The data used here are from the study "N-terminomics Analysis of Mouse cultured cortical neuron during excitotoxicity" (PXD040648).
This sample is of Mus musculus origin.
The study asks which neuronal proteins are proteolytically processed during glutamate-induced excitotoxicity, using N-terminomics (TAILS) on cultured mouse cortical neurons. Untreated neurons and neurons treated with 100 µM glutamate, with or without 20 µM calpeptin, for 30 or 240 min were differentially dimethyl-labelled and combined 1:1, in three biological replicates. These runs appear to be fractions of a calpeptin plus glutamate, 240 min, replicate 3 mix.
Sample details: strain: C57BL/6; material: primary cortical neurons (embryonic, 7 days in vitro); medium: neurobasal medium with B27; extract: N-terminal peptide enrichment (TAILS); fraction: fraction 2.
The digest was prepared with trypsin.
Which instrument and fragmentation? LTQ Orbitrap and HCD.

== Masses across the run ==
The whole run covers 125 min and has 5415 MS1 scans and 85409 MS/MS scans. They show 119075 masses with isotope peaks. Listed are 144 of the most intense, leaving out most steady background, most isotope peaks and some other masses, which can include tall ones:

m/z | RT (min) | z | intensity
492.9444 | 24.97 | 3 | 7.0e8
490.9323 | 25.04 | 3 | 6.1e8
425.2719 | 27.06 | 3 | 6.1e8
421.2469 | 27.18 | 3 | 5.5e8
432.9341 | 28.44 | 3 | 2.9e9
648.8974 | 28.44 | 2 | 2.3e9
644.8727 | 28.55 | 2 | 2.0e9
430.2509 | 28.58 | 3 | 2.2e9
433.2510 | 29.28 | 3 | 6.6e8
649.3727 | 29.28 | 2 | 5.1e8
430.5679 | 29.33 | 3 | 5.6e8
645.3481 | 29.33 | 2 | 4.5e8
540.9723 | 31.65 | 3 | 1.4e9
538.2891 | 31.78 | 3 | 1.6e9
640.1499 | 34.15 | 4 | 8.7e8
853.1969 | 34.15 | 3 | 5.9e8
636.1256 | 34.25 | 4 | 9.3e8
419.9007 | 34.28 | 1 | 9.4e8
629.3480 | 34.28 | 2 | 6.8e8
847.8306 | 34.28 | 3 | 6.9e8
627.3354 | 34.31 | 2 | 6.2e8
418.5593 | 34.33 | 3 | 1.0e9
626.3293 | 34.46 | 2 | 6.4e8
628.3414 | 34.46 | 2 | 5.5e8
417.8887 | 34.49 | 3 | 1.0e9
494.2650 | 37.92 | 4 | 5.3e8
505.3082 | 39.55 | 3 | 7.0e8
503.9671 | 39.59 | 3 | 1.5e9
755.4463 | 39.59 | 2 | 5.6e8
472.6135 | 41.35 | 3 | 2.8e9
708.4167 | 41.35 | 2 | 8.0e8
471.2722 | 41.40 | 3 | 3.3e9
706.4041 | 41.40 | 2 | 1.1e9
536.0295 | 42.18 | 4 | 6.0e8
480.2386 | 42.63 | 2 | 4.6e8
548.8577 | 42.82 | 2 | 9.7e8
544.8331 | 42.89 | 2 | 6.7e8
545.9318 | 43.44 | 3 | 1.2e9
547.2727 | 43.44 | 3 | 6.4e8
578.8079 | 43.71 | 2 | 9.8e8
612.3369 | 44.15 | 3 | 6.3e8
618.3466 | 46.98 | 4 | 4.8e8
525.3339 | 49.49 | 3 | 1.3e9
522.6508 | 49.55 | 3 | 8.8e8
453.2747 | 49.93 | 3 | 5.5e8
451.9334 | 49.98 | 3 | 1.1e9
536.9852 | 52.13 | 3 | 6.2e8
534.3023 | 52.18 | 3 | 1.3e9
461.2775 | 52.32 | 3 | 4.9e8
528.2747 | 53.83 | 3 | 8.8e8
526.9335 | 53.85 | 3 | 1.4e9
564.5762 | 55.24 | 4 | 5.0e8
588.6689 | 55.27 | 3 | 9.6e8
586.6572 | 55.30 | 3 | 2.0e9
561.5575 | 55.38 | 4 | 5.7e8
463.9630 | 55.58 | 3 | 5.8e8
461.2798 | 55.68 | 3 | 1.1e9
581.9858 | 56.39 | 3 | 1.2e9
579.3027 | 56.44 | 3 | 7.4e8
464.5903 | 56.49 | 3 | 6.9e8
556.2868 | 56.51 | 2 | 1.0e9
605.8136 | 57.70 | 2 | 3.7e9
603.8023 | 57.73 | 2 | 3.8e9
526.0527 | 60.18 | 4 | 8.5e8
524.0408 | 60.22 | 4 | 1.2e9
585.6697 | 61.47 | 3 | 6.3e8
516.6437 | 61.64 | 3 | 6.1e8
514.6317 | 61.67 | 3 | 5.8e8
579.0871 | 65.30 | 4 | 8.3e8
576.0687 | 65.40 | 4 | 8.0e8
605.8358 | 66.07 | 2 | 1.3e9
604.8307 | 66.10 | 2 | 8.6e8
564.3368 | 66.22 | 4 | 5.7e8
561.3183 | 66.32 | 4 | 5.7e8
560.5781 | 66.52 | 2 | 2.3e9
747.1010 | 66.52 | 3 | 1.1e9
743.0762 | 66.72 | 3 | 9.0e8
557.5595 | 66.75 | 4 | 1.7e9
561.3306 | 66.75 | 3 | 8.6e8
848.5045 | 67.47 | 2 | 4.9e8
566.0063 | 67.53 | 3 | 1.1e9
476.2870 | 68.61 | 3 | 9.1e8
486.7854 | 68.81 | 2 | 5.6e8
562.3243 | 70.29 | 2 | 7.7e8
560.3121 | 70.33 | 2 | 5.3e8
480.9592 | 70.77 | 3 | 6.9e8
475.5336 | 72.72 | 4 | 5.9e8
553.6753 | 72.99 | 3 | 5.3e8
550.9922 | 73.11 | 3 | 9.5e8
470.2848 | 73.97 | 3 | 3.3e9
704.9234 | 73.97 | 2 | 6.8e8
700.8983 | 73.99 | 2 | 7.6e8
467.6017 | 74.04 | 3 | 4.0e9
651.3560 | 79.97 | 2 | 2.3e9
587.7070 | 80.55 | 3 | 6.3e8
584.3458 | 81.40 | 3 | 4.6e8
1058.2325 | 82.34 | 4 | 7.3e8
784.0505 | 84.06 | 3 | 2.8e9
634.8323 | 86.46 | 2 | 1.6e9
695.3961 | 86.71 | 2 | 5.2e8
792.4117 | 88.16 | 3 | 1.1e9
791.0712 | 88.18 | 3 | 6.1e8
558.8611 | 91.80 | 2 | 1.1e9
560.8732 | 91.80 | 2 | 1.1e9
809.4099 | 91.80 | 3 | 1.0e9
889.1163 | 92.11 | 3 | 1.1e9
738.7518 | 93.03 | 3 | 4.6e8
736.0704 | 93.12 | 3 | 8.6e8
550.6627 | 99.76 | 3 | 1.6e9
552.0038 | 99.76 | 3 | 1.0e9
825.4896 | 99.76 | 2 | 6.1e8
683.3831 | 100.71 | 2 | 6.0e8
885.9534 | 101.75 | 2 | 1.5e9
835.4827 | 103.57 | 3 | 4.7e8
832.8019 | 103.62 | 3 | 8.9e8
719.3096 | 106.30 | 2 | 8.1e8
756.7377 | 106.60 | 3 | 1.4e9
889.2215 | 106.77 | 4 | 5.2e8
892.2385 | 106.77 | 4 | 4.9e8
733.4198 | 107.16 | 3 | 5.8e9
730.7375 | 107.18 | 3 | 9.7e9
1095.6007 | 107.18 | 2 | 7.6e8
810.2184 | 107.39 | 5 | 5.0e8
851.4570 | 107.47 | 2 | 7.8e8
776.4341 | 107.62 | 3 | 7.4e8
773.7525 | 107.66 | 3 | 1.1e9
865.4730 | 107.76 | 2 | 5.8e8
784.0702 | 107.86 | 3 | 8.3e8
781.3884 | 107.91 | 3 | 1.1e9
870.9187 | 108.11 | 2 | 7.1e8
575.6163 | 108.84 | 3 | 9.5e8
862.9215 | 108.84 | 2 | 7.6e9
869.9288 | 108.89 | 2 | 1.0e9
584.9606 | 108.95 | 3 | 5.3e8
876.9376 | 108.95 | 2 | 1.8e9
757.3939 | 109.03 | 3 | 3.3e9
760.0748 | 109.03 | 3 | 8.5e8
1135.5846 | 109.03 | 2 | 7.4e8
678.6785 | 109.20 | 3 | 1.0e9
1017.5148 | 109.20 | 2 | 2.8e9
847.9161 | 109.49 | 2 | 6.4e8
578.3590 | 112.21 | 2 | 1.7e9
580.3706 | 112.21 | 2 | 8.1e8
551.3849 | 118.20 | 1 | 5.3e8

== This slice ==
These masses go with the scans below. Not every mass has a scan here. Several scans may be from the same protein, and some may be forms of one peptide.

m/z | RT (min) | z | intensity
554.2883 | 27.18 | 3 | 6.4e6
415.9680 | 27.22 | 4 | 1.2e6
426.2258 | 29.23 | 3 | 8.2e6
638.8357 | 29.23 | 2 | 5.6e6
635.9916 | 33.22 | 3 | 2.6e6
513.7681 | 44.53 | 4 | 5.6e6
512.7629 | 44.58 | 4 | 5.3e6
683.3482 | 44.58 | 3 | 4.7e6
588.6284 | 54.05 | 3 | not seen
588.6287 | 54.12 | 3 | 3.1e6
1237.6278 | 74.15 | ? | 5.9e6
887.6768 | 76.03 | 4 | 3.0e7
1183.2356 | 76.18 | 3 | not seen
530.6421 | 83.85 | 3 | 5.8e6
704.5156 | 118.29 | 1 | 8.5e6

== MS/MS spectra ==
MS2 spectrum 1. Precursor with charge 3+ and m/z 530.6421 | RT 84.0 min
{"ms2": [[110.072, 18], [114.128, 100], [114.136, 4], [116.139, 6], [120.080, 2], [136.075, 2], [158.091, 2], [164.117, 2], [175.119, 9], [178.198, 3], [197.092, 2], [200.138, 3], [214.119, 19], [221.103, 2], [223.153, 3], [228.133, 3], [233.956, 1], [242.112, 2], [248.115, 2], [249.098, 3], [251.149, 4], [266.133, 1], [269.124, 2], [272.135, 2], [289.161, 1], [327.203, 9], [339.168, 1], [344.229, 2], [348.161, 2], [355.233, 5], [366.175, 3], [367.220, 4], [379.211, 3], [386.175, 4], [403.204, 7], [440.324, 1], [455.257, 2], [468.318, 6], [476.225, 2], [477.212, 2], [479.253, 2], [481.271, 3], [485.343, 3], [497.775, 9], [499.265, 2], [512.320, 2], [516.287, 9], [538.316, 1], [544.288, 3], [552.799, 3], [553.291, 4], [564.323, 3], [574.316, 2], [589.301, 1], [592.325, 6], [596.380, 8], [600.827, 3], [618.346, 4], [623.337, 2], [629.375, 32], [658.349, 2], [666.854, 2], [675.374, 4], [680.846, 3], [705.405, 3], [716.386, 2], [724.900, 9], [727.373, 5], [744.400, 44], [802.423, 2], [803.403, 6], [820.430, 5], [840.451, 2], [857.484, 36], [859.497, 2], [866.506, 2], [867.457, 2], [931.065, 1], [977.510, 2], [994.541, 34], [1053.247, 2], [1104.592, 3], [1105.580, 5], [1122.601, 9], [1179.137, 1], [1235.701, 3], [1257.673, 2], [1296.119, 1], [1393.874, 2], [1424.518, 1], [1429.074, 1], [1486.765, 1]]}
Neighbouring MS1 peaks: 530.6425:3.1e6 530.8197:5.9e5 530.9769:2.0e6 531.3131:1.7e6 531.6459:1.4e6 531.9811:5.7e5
Assigned peaks:
  175.119 y1
  289.161 y2
  403.204 y3
  516.287 y4
  629.375 y5
  744.400 y6
  857.484 y7
  994.541 y8
  497.775 y8 2+
  1122.601 y9
  618.346 y10 2+
  675.374 y11 2+
  724.900 y12 2+
  355.233 b3
  468.318 b4
  596.380 b5
  367.220 b6 2+
  158.091 y1-NH3
  272.135 y2-NH3
  386.175 y3-NH3
  499.265 y4-NH3
  727.373 y6-NH3
  840.451 y7-NH3
  977.510 y8-NH3
  1104.592 y9-H2O
  1105.580 y9-NH3
  552.799 y9-H2O 2+
  553.291 y9-NH3 2+
  666.854 y11-NH3 2+
  716.386 y12-NH3 2+
  114.128 a1
  440.324 a4
  200.138 internal NL-CO
  214.119 internal VN
  223.153 internal HL-CO
  228.133 internal NL
  251.149 internal HL
  327.203 internal VNL
  366.175 internal HLD
  379.211 internal LQH
  455.257 internal VNLQ
  110.072 imm(H)
Top hit: [Dimethyl]-LVNLQHLDLLNNR, high, 90%
From: Leucine-rich repeat-containing protein 59 (Lrrc59, Q922Q8)

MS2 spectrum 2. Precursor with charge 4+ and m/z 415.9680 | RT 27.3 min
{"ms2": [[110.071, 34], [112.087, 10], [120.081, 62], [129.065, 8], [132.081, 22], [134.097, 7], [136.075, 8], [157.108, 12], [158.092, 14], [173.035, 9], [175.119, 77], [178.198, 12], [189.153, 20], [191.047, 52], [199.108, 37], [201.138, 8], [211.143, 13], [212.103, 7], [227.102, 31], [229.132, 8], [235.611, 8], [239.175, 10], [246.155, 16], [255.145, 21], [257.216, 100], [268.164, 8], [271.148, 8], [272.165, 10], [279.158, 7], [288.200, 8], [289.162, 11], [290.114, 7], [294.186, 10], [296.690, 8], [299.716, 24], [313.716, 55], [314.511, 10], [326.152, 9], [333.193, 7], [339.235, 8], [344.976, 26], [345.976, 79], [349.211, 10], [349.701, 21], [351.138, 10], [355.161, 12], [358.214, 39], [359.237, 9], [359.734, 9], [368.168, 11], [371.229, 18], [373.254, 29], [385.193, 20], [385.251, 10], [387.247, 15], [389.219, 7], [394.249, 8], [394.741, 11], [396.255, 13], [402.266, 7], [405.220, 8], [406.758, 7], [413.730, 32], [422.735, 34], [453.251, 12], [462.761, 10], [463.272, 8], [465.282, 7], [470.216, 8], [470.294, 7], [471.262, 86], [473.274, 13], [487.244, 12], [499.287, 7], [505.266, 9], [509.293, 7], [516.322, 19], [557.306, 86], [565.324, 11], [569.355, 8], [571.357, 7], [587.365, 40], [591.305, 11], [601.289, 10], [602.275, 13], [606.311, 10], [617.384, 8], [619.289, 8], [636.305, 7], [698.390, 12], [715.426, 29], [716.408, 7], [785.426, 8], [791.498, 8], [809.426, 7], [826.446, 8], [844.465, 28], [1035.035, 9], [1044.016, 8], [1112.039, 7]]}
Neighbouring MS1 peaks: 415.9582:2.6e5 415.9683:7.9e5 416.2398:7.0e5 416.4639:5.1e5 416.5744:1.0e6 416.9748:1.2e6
Assigned peaks:
  175.119 y1
  289.162 y2
  516.322 y4
  587.365 y5
  294.186 y5 2+
  715.426 y6
  358.214 y6 2+
  844.465 y7
  422.735 y7 2+
  471.262 y8 2+
  314.511 y8 3+
  385.193 b3
  619.289 b5
  157.108 y1-H2O
  158.092 y1-NH3
  698.390 y6-NH3
  349.701 y6-NH3 2+
  826.446 y7-H2O
  413.730 y7-H2O 2+
  368.168 b3-NH3
  601.289 b5-H2O
  602.275 b5-NH3
  591.305 a5
  355.161 internal PEQ
  112.087 imm(R-NH3)
  120.081 imm(F)
Top hit: NNRFSTPEQAAK[Dimethyl]NR, high, 90%
From: Heterogeneous nuclear ribonucleoprotein L (Hnrnpl, G5E924)

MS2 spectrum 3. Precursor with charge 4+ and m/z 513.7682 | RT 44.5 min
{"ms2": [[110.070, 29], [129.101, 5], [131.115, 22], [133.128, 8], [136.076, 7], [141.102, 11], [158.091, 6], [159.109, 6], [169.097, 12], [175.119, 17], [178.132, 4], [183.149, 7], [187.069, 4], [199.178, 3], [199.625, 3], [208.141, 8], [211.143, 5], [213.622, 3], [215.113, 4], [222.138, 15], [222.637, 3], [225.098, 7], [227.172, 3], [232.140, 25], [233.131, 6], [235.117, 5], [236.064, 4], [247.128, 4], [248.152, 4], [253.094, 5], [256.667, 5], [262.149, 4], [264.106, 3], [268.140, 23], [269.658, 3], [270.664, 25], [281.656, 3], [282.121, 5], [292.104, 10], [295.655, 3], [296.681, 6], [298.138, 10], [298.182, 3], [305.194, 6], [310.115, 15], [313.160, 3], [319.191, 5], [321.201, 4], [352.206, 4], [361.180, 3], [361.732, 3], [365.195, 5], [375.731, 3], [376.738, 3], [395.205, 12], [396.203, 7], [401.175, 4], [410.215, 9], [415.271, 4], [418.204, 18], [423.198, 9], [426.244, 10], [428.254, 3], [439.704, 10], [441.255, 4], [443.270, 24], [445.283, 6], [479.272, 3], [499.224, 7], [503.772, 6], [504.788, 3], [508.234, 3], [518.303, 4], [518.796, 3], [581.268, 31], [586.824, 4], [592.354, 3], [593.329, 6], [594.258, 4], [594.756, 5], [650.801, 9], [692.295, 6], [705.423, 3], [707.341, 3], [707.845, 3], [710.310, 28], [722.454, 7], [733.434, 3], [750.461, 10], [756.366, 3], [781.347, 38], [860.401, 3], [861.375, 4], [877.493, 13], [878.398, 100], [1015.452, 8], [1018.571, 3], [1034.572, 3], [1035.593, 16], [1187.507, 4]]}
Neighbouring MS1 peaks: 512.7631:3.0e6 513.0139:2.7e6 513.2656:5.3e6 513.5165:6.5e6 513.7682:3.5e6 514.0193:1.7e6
Assigned peaks:
  175.119 y1
  232.140 y2
  361.180 y3
  418.204 y4
  581.268 y5
  710.310 y6
  781.347 y7
  878.398 y8
  439.704 y8 2+
  1015.452 y9
  508.234 y9 2+
  1187.507 y11
  594.258 y11 2+
  650.801 y12 2+
  707.341 y13 2+
  445.283 b3
  376.738 b6 2+
  158.091 y1-NH3
  215.113 y2-NH3
  401.175 y4-NH3
  692.295 y6-H2O
  861.375 y8-NH3
  499.224 y9-H2O 2+
  428.254 b3-NH3
  133.128 a1
  141.102 internal PA-CO
  169.097 internal PA
  183.149 internal PL-CO
  187.069 internal GE
  211.143 internal PL
  225.098 internal DH-CO
  235.117 internal HP
  253.094 internal DH
  298.138 internal PAE
  310.115 internal GDH
  423.198 internal LGDH
  479.272 internal RQPP
  593.329 internal PPLLGD
  110.070 imm(H)
  136.076 imm(Y)
  594.756 y11 2+ 13C
  707.845 y13 2+ 13C
Top hit: [Dimethyl:2H(4)]-QRQPPLLGDHPAEYGEGR, high, 90%
From: Heterogeneous nuclear ribonucleoprotein L (Hnrnpl, G5E924)

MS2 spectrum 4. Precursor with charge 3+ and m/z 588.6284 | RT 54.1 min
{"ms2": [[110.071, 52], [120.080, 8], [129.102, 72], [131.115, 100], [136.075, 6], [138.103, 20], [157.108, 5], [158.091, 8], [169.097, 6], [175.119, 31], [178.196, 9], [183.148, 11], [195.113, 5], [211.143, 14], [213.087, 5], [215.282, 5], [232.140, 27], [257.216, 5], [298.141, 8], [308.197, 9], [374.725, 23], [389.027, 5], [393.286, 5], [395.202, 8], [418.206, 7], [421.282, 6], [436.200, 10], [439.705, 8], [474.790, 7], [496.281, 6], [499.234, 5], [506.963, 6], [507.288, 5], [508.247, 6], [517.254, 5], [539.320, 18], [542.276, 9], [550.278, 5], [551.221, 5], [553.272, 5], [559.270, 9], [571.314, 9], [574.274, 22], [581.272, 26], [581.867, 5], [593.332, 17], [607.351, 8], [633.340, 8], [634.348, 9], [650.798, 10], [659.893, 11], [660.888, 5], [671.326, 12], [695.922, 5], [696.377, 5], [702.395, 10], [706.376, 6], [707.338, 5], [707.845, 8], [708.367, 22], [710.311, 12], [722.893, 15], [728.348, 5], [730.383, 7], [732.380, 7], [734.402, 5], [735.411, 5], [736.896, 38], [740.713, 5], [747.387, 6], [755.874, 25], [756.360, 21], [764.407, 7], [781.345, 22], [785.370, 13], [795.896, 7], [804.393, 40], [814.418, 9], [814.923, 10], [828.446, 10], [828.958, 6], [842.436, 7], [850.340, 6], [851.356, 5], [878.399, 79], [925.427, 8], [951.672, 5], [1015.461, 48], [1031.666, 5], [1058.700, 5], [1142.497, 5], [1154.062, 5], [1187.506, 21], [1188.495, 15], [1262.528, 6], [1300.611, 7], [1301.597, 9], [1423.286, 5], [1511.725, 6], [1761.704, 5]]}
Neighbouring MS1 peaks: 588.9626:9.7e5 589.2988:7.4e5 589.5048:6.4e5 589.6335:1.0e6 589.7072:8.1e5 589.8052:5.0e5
Relative to scan 3, the neutral mass is about 288.18 Da lighter. The peaks in common include scan 3's y6, y7, y8, y8 2+, y9, y11, y12 2+ and y13 2+.
Assigned peaks:
  175.119 y1
  232.140 y2
  418.206 y4
  581.272 y5
  710.311 y6
  781.345 y7
  878.399 y8
  439.705 y8 2+
  1015.461 y9
  1187.506 y11
  1300.611 y12
  650.798 y12 2+
  707.338 y13 2+
  755.874 y14 2+
  804.393 y15 2+
  157.108 y1-H2O
  158.091 y1-NH3
  499.234 y9-H2O 2+
  795.896 y15-NH3 2+
  129.102 a1
  169.097 internal PA
  183.148 internal PL-CO
  195.113 internal PP
  211.143 internal PL
  298.141 internal PAE
  308.197 internal PPL
  421.282 internal PPLL
  496.281 internal PLLGD
  593.332 internal PPLLGD
  633.340 internal PLLGDH
  110.071 imm(H)
  136.075 imm(Y)
  707.845 y13 2+ 13C
Top hit: [Dimethyl]-QPPLLGDHPAEYGEGR, high, 90%
From: Heterogeneous nuclear ribonucleoprotein L (Hnrnpl, G5E924)

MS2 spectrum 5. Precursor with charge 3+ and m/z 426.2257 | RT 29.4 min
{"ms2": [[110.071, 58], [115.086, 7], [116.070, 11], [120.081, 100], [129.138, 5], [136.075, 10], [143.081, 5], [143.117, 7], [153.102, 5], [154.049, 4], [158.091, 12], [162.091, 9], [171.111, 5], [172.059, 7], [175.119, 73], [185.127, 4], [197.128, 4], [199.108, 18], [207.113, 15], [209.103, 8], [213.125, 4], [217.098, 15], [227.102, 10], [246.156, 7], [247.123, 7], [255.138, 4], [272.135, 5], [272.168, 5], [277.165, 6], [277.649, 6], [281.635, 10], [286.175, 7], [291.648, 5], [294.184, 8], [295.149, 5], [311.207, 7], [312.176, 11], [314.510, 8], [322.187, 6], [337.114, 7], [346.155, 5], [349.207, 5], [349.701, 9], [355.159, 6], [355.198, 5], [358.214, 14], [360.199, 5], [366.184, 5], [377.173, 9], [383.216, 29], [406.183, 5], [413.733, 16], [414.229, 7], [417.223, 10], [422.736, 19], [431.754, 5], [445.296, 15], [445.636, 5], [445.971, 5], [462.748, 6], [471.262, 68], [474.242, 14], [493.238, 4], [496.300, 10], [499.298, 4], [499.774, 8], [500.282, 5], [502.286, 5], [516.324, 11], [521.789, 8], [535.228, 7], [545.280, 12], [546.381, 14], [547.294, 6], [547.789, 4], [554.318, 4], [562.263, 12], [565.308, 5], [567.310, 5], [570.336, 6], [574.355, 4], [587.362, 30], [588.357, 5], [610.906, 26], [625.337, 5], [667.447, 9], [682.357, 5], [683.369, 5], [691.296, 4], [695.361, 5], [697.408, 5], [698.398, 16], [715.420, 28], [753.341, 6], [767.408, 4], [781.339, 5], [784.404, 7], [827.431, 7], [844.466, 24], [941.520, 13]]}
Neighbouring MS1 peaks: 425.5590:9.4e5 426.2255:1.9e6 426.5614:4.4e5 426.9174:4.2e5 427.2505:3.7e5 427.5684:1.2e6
Against scan 2, the neutral mass is about 384.19 Da lighter. Shared peaks include scan 2's y5, y5 2+, y6, y6 2+, y7, y7 2+, y8 2+ and y8 3+.
Assigned peaks:
  175.119 y1
  445.296 y3
  516.324 y4
  587.362 y5
  294.184 y5 2+
  715.420 y6
  358.214 y6 2+
  844.466 y7
  422.736 y7 2+
  941.520 y8
  471.262 y8 2+
  314.510 y8 3+
  521.789 y9 2+
  565.308 y10 2+
  158.091 y1-NH3
  272.135 y2-NH3
  499.298 y4-NH3
  570.336 y5-NH3
  698.398 y6-NH3
  349.701 y6-NH3 2+
  827.431 y7-NH3
  413.733 y7-H2O 2+
  414.229 y7-NH3 2+
  462.748 y8-NH3 2+
  217.098 b2-H2O
  207.113 a2
  115.086 internal AA-CO
  143.081 internal AA
  171.111 internal TP-CO
  199.108 internal TP
  227.102 internal PE
  355.159 internal PEQ
  120.081 imm(F)
Top hit: FSTPEQAAK[Dimethyl]NR, high, 90%
From: Heterogeneous nuclear ribonucleoprotein L (Hnrnpl, G5E924)

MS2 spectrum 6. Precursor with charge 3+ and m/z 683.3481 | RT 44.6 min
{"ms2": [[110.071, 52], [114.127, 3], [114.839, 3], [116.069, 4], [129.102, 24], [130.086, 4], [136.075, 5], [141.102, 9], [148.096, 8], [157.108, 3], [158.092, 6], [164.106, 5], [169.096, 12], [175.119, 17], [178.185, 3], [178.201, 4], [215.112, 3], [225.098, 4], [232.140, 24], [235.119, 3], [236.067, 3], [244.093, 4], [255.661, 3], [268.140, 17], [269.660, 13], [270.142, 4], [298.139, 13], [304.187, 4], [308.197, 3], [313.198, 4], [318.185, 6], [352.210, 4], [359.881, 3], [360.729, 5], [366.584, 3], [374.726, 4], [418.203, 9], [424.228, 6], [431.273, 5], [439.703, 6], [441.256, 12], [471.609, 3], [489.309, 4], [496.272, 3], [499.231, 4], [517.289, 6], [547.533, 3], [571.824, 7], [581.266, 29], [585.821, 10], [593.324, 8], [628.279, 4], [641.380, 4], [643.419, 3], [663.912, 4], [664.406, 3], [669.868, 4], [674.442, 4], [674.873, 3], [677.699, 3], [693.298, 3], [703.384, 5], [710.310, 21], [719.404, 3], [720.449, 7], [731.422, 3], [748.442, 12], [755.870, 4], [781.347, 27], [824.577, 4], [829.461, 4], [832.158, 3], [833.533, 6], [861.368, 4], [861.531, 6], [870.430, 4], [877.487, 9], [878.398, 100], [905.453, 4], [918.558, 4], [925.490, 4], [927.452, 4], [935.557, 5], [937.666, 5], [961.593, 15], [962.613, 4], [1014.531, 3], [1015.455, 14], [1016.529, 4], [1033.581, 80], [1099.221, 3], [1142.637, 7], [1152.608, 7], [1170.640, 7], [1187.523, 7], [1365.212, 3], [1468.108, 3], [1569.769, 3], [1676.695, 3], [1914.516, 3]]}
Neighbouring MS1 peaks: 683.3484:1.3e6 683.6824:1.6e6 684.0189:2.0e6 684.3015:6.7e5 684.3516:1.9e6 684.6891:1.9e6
Against scan 4, the neutral mass is about 284.16 Da heavier. Recurring here: that scan's y5, y6, y7, y8, y8 2+, y9, y11 and y14 2+.
Assigned peaks:
  175.119 y1
  232.140 y2
  418.203 y4
  581.266 y5
  710.310 y6
  781.347 y7
  878.398 y8
  439.703 y8 2+
  1015.455 y9
  1187.523 y11
  755.870 y14 2+
  313.198 b2
  441.256 b3
  269.660 b4 2+
  318.185 b5 2+
  748.442 b6
  374.726 b6 2+
  861.531 b7
  431.273 b7 2+
  918.558 b8
  1033.581 b9
  517.289 b9 2+
  1170.640 b10
  585.821 b10 2+
  669.868 b12 2+
  157.108 y1-H2O
  158.092 y1-NH3
  215.112 y2-NH3
  861.368 y8-NH3
  499.231 y9-H2O 2+
  148.096 b2-H2O 2+
  424.228 b3-NH3
  731.422 b6-NH3
  720.449 a6
  833.533 a7
  1142.637 a10
  141.102 internal PA-CO
  169.096 internal PA
  235.119 internal HP
  244.093 internal GEG
  298.139 internal PAE
  308.197 internal PPL
  496.272 internal PLLGD
  593.324 internal PPLLGD
  110.071 imm(H)
  136.075 imm(Y)
Top hit: QR[Dimethyl]QPPLLGDHPAEYGEGR, high, 85%
From: Heterogeneous nuclear ribonucleoprotein L (Hnrnpl, G5E924)

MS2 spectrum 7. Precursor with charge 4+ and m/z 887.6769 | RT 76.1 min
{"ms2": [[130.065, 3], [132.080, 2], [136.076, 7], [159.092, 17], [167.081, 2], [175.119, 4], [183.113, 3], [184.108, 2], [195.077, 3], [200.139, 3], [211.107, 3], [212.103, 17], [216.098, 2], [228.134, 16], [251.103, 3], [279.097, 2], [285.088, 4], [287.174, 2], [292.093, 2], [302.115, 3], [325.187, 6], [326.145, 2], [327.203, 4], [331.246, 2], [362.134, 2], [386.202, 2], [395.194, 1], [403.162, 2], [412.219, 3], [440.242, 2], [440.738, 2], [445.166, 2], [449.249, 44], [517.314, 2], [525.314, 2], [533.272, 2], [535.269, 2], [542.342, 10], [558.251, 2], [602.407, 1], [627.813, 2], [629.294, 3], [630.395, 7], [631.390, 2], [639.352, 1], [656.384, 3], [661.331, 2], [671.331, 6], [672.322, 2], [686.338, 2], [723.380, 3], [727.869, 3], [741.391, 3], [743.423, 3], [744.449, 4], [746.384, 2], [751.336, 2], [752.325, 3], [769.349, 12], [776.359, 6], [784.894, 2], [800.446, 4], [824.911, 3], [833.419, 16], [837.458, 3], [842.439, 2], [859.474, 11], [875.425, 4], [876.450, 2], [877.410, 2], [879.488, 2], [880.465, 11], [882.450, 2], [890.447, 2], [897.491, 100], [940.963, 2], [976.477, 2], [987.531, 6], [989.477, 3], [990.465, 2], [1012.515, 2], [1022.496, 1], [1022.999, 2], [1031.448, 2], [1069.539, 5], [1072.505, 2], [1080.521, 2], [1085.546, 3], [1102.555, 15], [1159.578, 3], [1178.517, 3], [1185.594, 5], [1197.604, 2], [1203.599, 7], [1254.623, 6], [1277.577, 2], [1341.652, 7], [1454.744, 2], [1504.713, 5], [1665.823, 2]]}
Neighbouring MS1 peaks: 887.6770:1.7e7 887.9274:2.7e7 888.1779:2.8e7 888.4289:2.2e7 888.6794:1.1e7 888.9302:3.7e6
Assigned peaks:
  175.119 y1
  331.246 y2
  542.342 y4
  656.384 y5
  743.423 y6
  800.446 y7
  897.491 y8
  449.249 y8 2+
  1012.515 y9
  1069.539 y10
  535.269 y10 2+
  1197.604 y11
  1254.623 y12
  627.813 y12 2+
  1341.652 y13
  671.331 y13 2+
  1454.744 y14
  727.869 y14 2+
  784.894 y15 2+
  1665.823 y16
  833.419 y16 2+
  890.447 y17 2+
  940.963 y18 2+
  1022.496 y19 2+
  228.134 b2
  327.203 b3
  630.395 b5
  744.449 b6
  859.474 b7
  987.531 b8
  1102.555 b9
  1203.599 b10
  1504.713 b12
  990.465 b16 2+
  525.314 y4-NH3
  639.352 y5-NH3
  879.488 y8-H2O
  880.465 y8-NH3
  440.242 y8-H2O 2+
  440.738 y8-NH3 2+
  824.911 y16-NH3 2+
  211.107 b2-NH3
  842.439 b7-NH3
  1185.594 b10-H2O
  686.338 b11-H2O 2+
  200.139 a2
  602.407 a5
  184.108 internal NP-CO
  212.103 internal NP
  216.098 internal TN
  251.103 internal DY-CO
  279.097 internal DY
  302.115 internal WD
  325.187 internal PNL
  326.145 internal NPN
  386.202 internal K[Dimethyl]ND
  403.162 internal DTW
  412.219 internal PNLS
  517.314 internal NVFK[Dimethyl]
  533.272 internal FK[Dimethyl]ND
  136.076 imm(Y)
  159.092 imm(W)
  1022.999 y19 2+ 13C
Top hit: LNVFK[Dimethyl]NDQDTWDYTNPNLSGQGDPGSNPNK[Dimethyl]R, high, 85%
From: Heterogeneous nuclear ribonucleoprotein L (Hnrnpl, G5E924)

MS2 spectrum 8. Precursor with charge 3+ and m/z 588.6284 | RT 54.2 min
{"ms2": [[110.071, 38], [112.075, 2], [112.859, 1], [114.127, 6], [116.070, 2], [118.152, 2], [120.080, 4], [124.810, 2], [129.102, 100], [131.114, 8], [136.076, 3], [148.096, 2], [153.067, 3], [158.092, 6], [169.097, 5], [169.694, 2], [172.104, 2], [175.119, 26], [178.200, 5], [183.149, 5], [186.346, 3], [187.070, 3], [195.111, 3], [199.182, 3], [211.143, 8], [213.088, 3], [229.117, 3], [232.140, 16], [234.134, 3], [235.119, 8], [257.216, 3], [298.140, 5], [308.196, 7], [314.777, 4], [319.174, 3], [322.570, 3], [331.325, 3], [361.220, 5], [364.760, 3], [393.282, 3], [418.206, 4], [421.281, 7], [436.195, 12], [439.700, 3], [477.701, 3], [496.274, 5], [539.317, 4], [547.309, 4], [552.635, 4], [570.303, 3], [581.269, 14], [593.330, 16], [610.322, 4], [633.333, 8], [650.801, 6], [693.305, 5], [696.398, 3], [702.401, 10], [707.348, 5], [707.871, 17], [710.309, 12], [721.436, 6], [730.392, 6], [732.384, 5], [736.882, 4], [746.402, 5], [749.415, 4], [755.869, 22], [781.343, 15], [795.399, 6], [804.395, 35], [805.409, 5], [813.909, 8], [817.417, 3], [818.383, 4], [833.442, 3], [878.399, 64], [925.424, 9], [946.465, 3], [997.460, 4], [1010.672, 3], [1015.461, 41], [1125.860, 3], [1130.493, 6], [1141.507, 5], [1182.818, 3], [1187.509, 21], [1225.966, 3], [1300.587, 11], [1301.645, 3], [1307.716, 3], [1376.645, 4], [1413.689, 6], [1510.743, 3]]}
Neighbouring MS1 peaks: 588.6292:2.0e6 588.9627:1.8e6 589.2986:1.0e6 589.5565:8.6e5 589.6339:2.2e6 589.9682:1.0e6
The same precursor as scan 4 and at about the same time. The peaks in common include scan 4's y8 2+, y9, y11, y12, y12 2+, y13 2+, y14 2+ and y15 2+.
Assigned peaks:
  175.119 y1
  232.140 y2
  418.206 y4
  581.269 y5
  710.309 y6
  781.343 y7
  878.399 y8
  439.700 y8 2+
  1015.461 y9
  1130.493 y10
  1187.509 y11
  1300.587 y12
  650.801 y12 2+
  1413.689 y13
  707.348 y13 2+
  1510.743 y14
  755.869 y14 2+
  804.395 y15 2+
  749.415 b7
  795.399 b15 2+
  158.092 y1-NH3
  997.460 y9-H2O
  732.384 b7-NH3
  129.102 a1
  169.097 internal PA
  183.149 internal PL-CO
  187.070 internal GE
  211.143 internal PL
  235.119 internal HP
  298.140 internal PAE
  308.196 internal PPL
  421.281 internal PPLL
  496.274 internal PLLGD
  593.330 internal PPLLGD
  633.333 internal PLLGDH
  110.071 imm(H)
  136.076 imm(Y)
Top hit: [Dimethyl]-QPPLLGDHPAEYGEGR, high, 90%
From: Heterogeneous nuclear ribonucleoprotein L (Hnrnpl, G5E924)

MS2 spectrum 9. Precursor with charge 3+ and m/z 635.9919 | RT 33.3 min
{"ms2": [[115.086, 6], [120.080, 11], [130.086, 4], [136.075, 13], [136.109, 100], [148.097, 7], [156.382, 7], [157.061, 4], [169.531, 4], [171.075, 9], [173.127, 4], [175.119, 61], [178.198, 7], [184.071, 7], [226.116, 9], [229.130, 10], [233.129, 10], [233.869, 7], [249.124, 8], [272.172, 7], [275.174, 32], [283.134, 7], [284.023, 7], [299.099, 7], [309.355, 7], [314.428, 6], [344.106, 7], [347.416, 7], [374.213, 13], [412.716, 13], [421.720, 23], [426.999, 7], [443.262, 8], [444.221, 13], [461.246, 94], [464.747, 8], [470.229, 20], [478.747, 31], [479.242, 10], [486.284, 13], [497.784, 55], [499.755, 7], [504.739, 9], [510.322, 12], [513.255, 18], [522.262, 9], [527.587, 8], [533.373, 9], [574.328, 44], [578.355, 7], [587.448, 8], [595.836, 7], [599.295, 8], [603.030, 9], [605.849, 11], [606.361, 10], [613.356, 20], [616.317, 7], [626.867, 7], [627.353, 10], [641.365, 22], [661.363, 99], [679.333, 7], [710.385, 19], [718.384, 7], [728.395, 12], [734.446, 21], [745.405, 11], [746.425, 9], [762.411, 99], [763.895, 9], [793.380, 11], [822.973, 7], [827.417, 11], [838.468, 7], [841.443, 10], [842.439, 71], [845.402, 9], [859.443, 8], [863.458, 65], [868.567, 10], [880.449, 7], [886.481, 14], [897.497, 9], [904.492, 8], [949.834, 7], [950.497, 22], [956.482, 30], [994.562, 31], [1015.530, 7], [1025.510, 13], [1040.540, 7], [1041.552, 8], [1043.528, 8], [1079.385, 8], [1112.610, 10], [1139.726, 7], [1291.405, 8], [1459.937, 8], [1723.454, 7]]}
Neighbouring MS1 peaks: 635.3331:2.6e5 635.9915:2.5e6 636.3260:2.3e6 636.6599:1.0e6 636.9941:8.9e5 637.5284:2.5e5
Assigned peaks:
  175.119 y1
  374.213 y3
  461.246 y4
  574.328 y5
  661.363 y6
  762.411 y7
  863.458 y8
  950.497 y9
  510.322 b4
  641.365 b5
  728.395 b6
  842.439 b7
  421.720 b7 2+
  956.482 b8
  478.747 b8 2+
  1043.528 b9
  522.262 b9 2+
  229.130 y2-NH3
  444.221 y4-NH3
  710.385 b6-H2O
  412.716 b7-H2O 2+
  470.229 b8-NH3 2+
  1025.510 b9-H2O
  513.255 b9-H2O 2+
  136.109 a1
Top hit: [Dimethyl:2H(4)]-MK[Dimethyl:2H(4)]EGMSNNSTTSISQAR, high, 90%
From: Guanine nucleotide-binding protein G(I)/G(S)/G(O) subunit gamma-4 (Gng4, P50153)

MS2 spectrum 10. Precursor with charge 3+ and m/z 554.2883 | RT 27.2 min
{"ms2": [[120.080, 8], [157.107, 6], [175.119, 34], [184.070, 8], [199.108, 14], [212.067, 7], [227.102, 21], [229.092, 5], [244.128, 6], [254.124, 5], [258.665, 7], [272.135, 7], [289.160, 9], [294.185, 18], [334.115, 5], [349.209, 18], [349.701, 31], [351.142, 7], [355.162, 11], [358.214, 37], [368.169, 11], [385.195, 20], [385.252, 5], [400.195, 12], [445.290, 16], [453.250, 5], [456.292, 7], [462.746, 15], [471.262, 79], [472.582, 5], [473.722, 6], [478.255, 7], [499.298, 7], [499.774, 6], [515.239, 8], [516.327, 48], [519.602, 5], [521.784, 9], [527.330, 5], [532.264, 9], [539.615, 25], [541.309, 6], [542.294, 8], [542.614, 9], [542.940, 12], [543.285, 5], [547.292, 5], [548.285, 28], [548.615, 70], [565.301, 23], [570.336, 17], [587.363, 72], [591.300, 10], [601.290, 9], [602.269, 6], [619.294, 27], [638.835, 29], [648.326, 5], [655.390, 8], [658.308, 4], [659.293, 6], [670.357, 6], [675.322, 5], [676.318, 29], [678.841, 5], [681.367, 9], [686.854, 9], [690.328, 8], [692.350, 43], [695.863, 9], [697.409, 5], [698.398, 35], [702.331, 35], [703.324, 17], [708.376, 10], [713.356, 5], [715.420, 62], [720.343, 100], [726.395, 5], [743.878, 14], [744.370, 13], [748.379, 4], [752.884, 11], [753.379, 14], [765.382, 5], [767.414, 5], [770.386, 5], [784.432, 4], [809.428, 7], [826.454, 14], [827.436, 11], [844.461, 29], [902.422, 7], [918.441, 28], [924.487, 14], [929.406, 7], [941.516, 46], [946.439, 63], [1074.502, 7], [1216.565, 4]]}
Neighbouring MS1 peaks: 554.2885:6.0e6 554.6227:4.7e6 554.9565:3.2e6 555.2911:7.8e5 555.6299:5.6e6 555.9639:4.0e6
The same neutral mass as scan 2, at another charge and at about the same time. Recurring here: that scan's y2, y4, y5, y5 2+, y6, y6 2+, y7 and y8 2+.
Assigned peaks:
  175.119 y1
  289.160 y2
  445.290 y3
  516.327 y4
  258.665 y4 2+
  587.363 y5
  294.185 y5 2+
  715.420 y6
  358.214 y6 2+
  844.461 y7
  941.516 y8
  471.262 y8 2+
  521.784 y9 2+
  565.301 y10 2+
  638.835 y11 2+
  229.092 b2
  385.195 b3
  532.264 b4
  619.294 b5
  720.343 b6
  946.439 b8
  473.722 b8 2+
  1074.502 b9
  1216.565 b11
  686.854 b12 2+
  743.878 b13 2+
  157.107 y1-H2O
  272.135 y2-NH3
  499.298 y4-NH3
  570.336 y5-NH3
  698.398 y6-NH3
  349.701 y6-NH3 2+
  826.454 y7-H2O
  827.436 y7-NH3
  924.487 y8-NH3
  462.746 y8-NH3 2+
  708.376 y12-NH3 2+
  212.067 b2-NH3
  368.169 b3-NH3
  515.239 b4-NH3
  601.290 b5-H2O
  602.269 b5-NH3
  702.331 b6-H2O
  703.324 b6-NH3
  400.195 b7-H2O 2+
  929.406 b8-NH3
  591.300 a5
  692.350 a6
  918.441 a8
  548.285 parent-H2O 3+
  548.615 parent-NH3 3+
  199.108 internal TP
  227.102 internal PE
  355.162 internal PEQ
  120.080 imm(F)
Top hit: NNRFSTPEQAAK[Dimethyl]NR, high, 90%
From: Heterogeneous nuclear ribonucleoprotein L (Hnrnpl, G5E924)

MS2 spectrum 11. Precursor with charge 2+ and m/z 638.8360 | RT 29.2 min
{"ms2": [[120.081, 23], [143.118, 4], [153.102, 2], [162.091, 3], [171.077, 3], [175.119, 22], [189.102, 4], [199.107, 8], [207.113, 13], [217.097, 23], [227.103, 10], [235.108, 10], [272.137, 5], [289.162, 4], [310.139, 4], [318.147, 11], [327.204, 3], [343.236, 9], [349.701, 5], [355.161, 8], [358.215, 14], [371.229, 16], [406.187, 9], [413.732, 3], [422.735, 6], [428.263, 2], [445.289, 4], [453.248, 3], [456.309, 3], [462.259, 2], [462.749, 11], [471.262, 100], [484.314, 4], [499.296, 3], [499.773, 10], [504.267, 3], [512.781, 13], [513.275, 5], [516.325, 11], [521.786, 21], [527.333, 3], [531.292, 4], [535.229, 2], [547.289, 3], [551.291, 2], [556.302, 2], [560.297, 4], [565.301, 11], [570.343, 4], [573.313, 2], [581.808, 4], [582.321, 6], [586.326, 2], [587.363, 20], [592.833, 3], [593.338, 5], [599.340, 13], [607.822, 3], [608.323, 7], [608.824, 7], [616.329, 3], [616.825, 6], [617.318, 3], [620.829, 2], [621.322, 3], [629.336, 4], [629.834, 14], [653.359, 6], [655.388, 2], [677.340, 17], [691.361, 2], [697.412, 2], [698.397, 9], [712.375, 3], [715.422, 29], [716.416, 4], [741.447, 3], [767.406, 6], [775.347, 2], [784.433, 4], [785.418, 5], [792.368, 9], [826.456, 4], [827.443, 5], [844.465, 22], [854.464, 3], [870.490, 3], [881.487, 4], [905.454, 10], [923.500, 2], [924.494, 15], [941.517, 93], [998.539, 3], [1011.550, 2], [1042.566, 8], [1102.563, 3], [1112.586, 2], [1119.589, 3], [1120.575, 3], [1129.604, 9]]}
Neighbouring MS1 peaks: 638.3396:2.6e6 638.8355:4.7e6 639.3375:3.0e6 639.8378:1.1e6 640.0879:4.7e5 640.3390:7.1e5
The same neutral mass as scan 5, at another charge and at about the same time. The peaks in common include scan 5's y6, y6 2+, y7, y7 2+, y8, y8 2+, y9 2+ and y10 2+.
Assigned peaks:
  175.119 y1
  289.162 y2
  445.289 y3
  516.325 y4
  587.363 y5
  715.422 y6
  358.215 y6 2+
  844.465 y7
  422.735 y7 2+
  941.517 y8
  471.262 y8 2+
  1042.566 y9
  521.786 y9 2+
  1129.604 y10
  565.301 y10 2+
  235.108 b2
  1102.563 b10
  272.137 y2-NH3
  428.263 y3-NH3
  499.296 y4-NH3
  698.397 y6-NH3
  349.701 y6-NH3 2+
  826.456 y7-H2O
  827.443 y7-NH3
  413.732 y7-H2O 2+
  923.500 y8-H2O
  924.494 y8-NH3
  462.259 y8-H2O 2+
  462.749 y8-NH3 2+
  512.781 y9-H2O 2+
  513.275 y9-NH3 2+
  556.302 y10-H2O 2+
  217.097 b2-H2O
  318.147 b3-H2O
  207.113 a2
  629.834 parent-H2O 2+
  199.107 internal TP
  227.103 internal PE
  355.161 internal PEQ
  653.359 internal PEQAAK[Dimethyl]
  120.081 imm(F)
Top hit: FSTPEQAAK[Dimethyl]NR, high, 90%
From: Heterogeneous nuclear ribonucleoprotein L (Hnrnpl, G5E924)

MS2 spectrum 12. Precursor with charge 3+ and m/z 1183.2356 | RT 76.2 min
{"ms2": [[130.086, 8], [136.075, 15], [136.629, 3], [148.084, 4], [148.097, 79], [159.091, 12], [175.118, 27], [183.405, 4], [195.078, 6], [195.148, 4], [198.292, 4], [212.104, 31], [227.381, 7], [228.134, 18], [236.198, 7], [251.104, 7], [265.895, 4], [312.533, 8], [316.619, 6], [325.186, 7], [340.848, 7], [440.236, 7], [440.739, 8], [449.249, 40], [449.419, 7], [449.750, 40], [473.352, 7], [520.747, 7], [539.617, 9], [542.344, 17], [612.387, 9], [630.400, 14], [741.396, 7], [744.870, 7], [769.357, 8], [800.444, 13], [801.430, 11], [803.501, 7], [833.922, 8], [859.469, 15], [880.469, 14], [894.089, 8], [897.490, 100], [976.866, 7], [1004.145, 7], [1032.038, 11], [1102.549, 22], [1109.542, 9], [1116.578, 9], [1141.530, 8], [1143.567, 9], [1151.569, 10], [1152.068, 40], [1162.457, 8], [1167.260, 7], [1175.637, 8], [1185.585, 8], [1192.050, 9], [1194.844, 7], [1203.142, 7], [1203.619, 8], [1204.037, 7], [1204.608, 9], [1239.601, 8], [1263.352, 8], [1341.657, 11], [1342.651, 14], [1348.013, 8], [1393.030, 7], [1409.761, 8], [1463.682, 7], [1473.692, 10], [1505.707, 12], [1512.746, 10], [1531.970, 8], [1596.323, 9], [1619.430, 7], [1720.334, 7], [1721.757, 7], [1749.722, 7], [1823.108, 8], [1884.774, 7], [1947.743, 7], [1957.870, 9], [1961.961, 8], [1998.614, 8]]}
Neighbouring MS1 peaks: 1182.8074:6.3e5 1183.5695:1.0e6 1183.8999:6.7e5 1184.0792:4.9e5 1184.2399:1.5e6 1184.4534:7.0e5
Assigned peaks:
  175.118 y1
  542.344 y4
  800.444 y7
  897.490 y8
  449.249 y8 2+
  1341.657 y13
  228.134 b2
  630.400 b5
  859.469 b7
  1102.549 b9
  1203.619 b10
  880.469 y8-NH3
  440.236 y8-H2O 2+
  440.739 y8-NH3 2+
  612.387 b5-H2O
  1185.585 b10-H2O
  325.186 internal PNL
  136.075 imm(Y)
  159.091 imm(W)
  449.750 y8 2+ 13C
  1342.651 y13 13C
Top hit: LNVFK[Dimethyl]NDQDTWDYTNPNLSGQGDPGSNPNK[Dimethyl]R, very low, 35%
From: Heterogeneous nuclear ribonucleoprotein L (Hnrnpl, G5E924), if the peptide is right

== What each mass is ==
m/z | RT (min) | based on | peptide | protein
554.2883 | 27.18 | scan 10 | NNRFSTPEQAAK[Dimethyl]NR | Hnrnpl
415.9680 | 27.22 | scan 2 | NNRFSTPEQAAK[Dimethyl]NR | Hnrnpl
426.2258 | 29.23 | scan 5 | FSTPEQAAK[Dimethyl]NR | Hnrnpl
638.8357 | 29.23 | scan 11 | FSTPEQAAK[Dimethyl]NR | Hnrnpl
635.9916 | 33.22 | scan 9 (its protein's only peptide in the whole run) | [Dimethyl:2H(4)]-MK[Dimethyl:2H(4)]EGMSNNSTTSISQAR | Gng4 (rests on one peptide)
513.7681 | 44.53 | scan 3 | [Dimethyl:2H(4)]-QRQPPLLGDHPAEYGEGR | Hnrnpl
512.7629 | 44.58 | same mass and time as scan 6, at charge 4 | QR[Dimethyl]QPPLLGDHPAEYGEGR | Hnrnpl
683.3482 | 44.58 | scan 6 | QR[Dimethyl]QPPLLGDHPAEYGEGR | Hnrnpl
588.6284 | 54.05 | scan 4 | [Dimethyl]-QPPLLGDHPAEYGEGR | Hnrnpl
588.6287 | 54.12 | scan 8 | [Dimethyl]-QPPLLGDHPAEYGEGR | Hnrnpl
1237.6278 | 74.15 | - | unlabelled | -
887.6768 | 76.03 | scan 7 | LNVFK[Dimethyl]NDQDTWDYTNPNLSGQGDPGSNPNK[Dimethyl]R | Hnrnpl
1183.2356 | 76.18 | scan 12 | LNVFK[Dimethyl]NDQDTWDYTNPNLSGQGDPGSNPNK[Dimethyl]R (only a guess) | Hnrnpl, if the peptide is right
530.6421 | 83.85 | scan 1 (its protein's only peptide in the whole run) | [Dimethyl]-LVNLQHLDLLNNR | Lrrc59 (rests on one peptide)
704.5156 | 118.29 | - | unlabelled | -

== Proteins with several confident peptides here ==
- Scans 2, 3, 4, 5, 6, 7, 8, 10 and 11: 5 peptides of Heterogeneous nuclear ribonucleoprotein L (Hnrnpl, G5E924). These scans cover residues 262-310 and 508-521 of its 615 residues. Scan 12 may belong here too.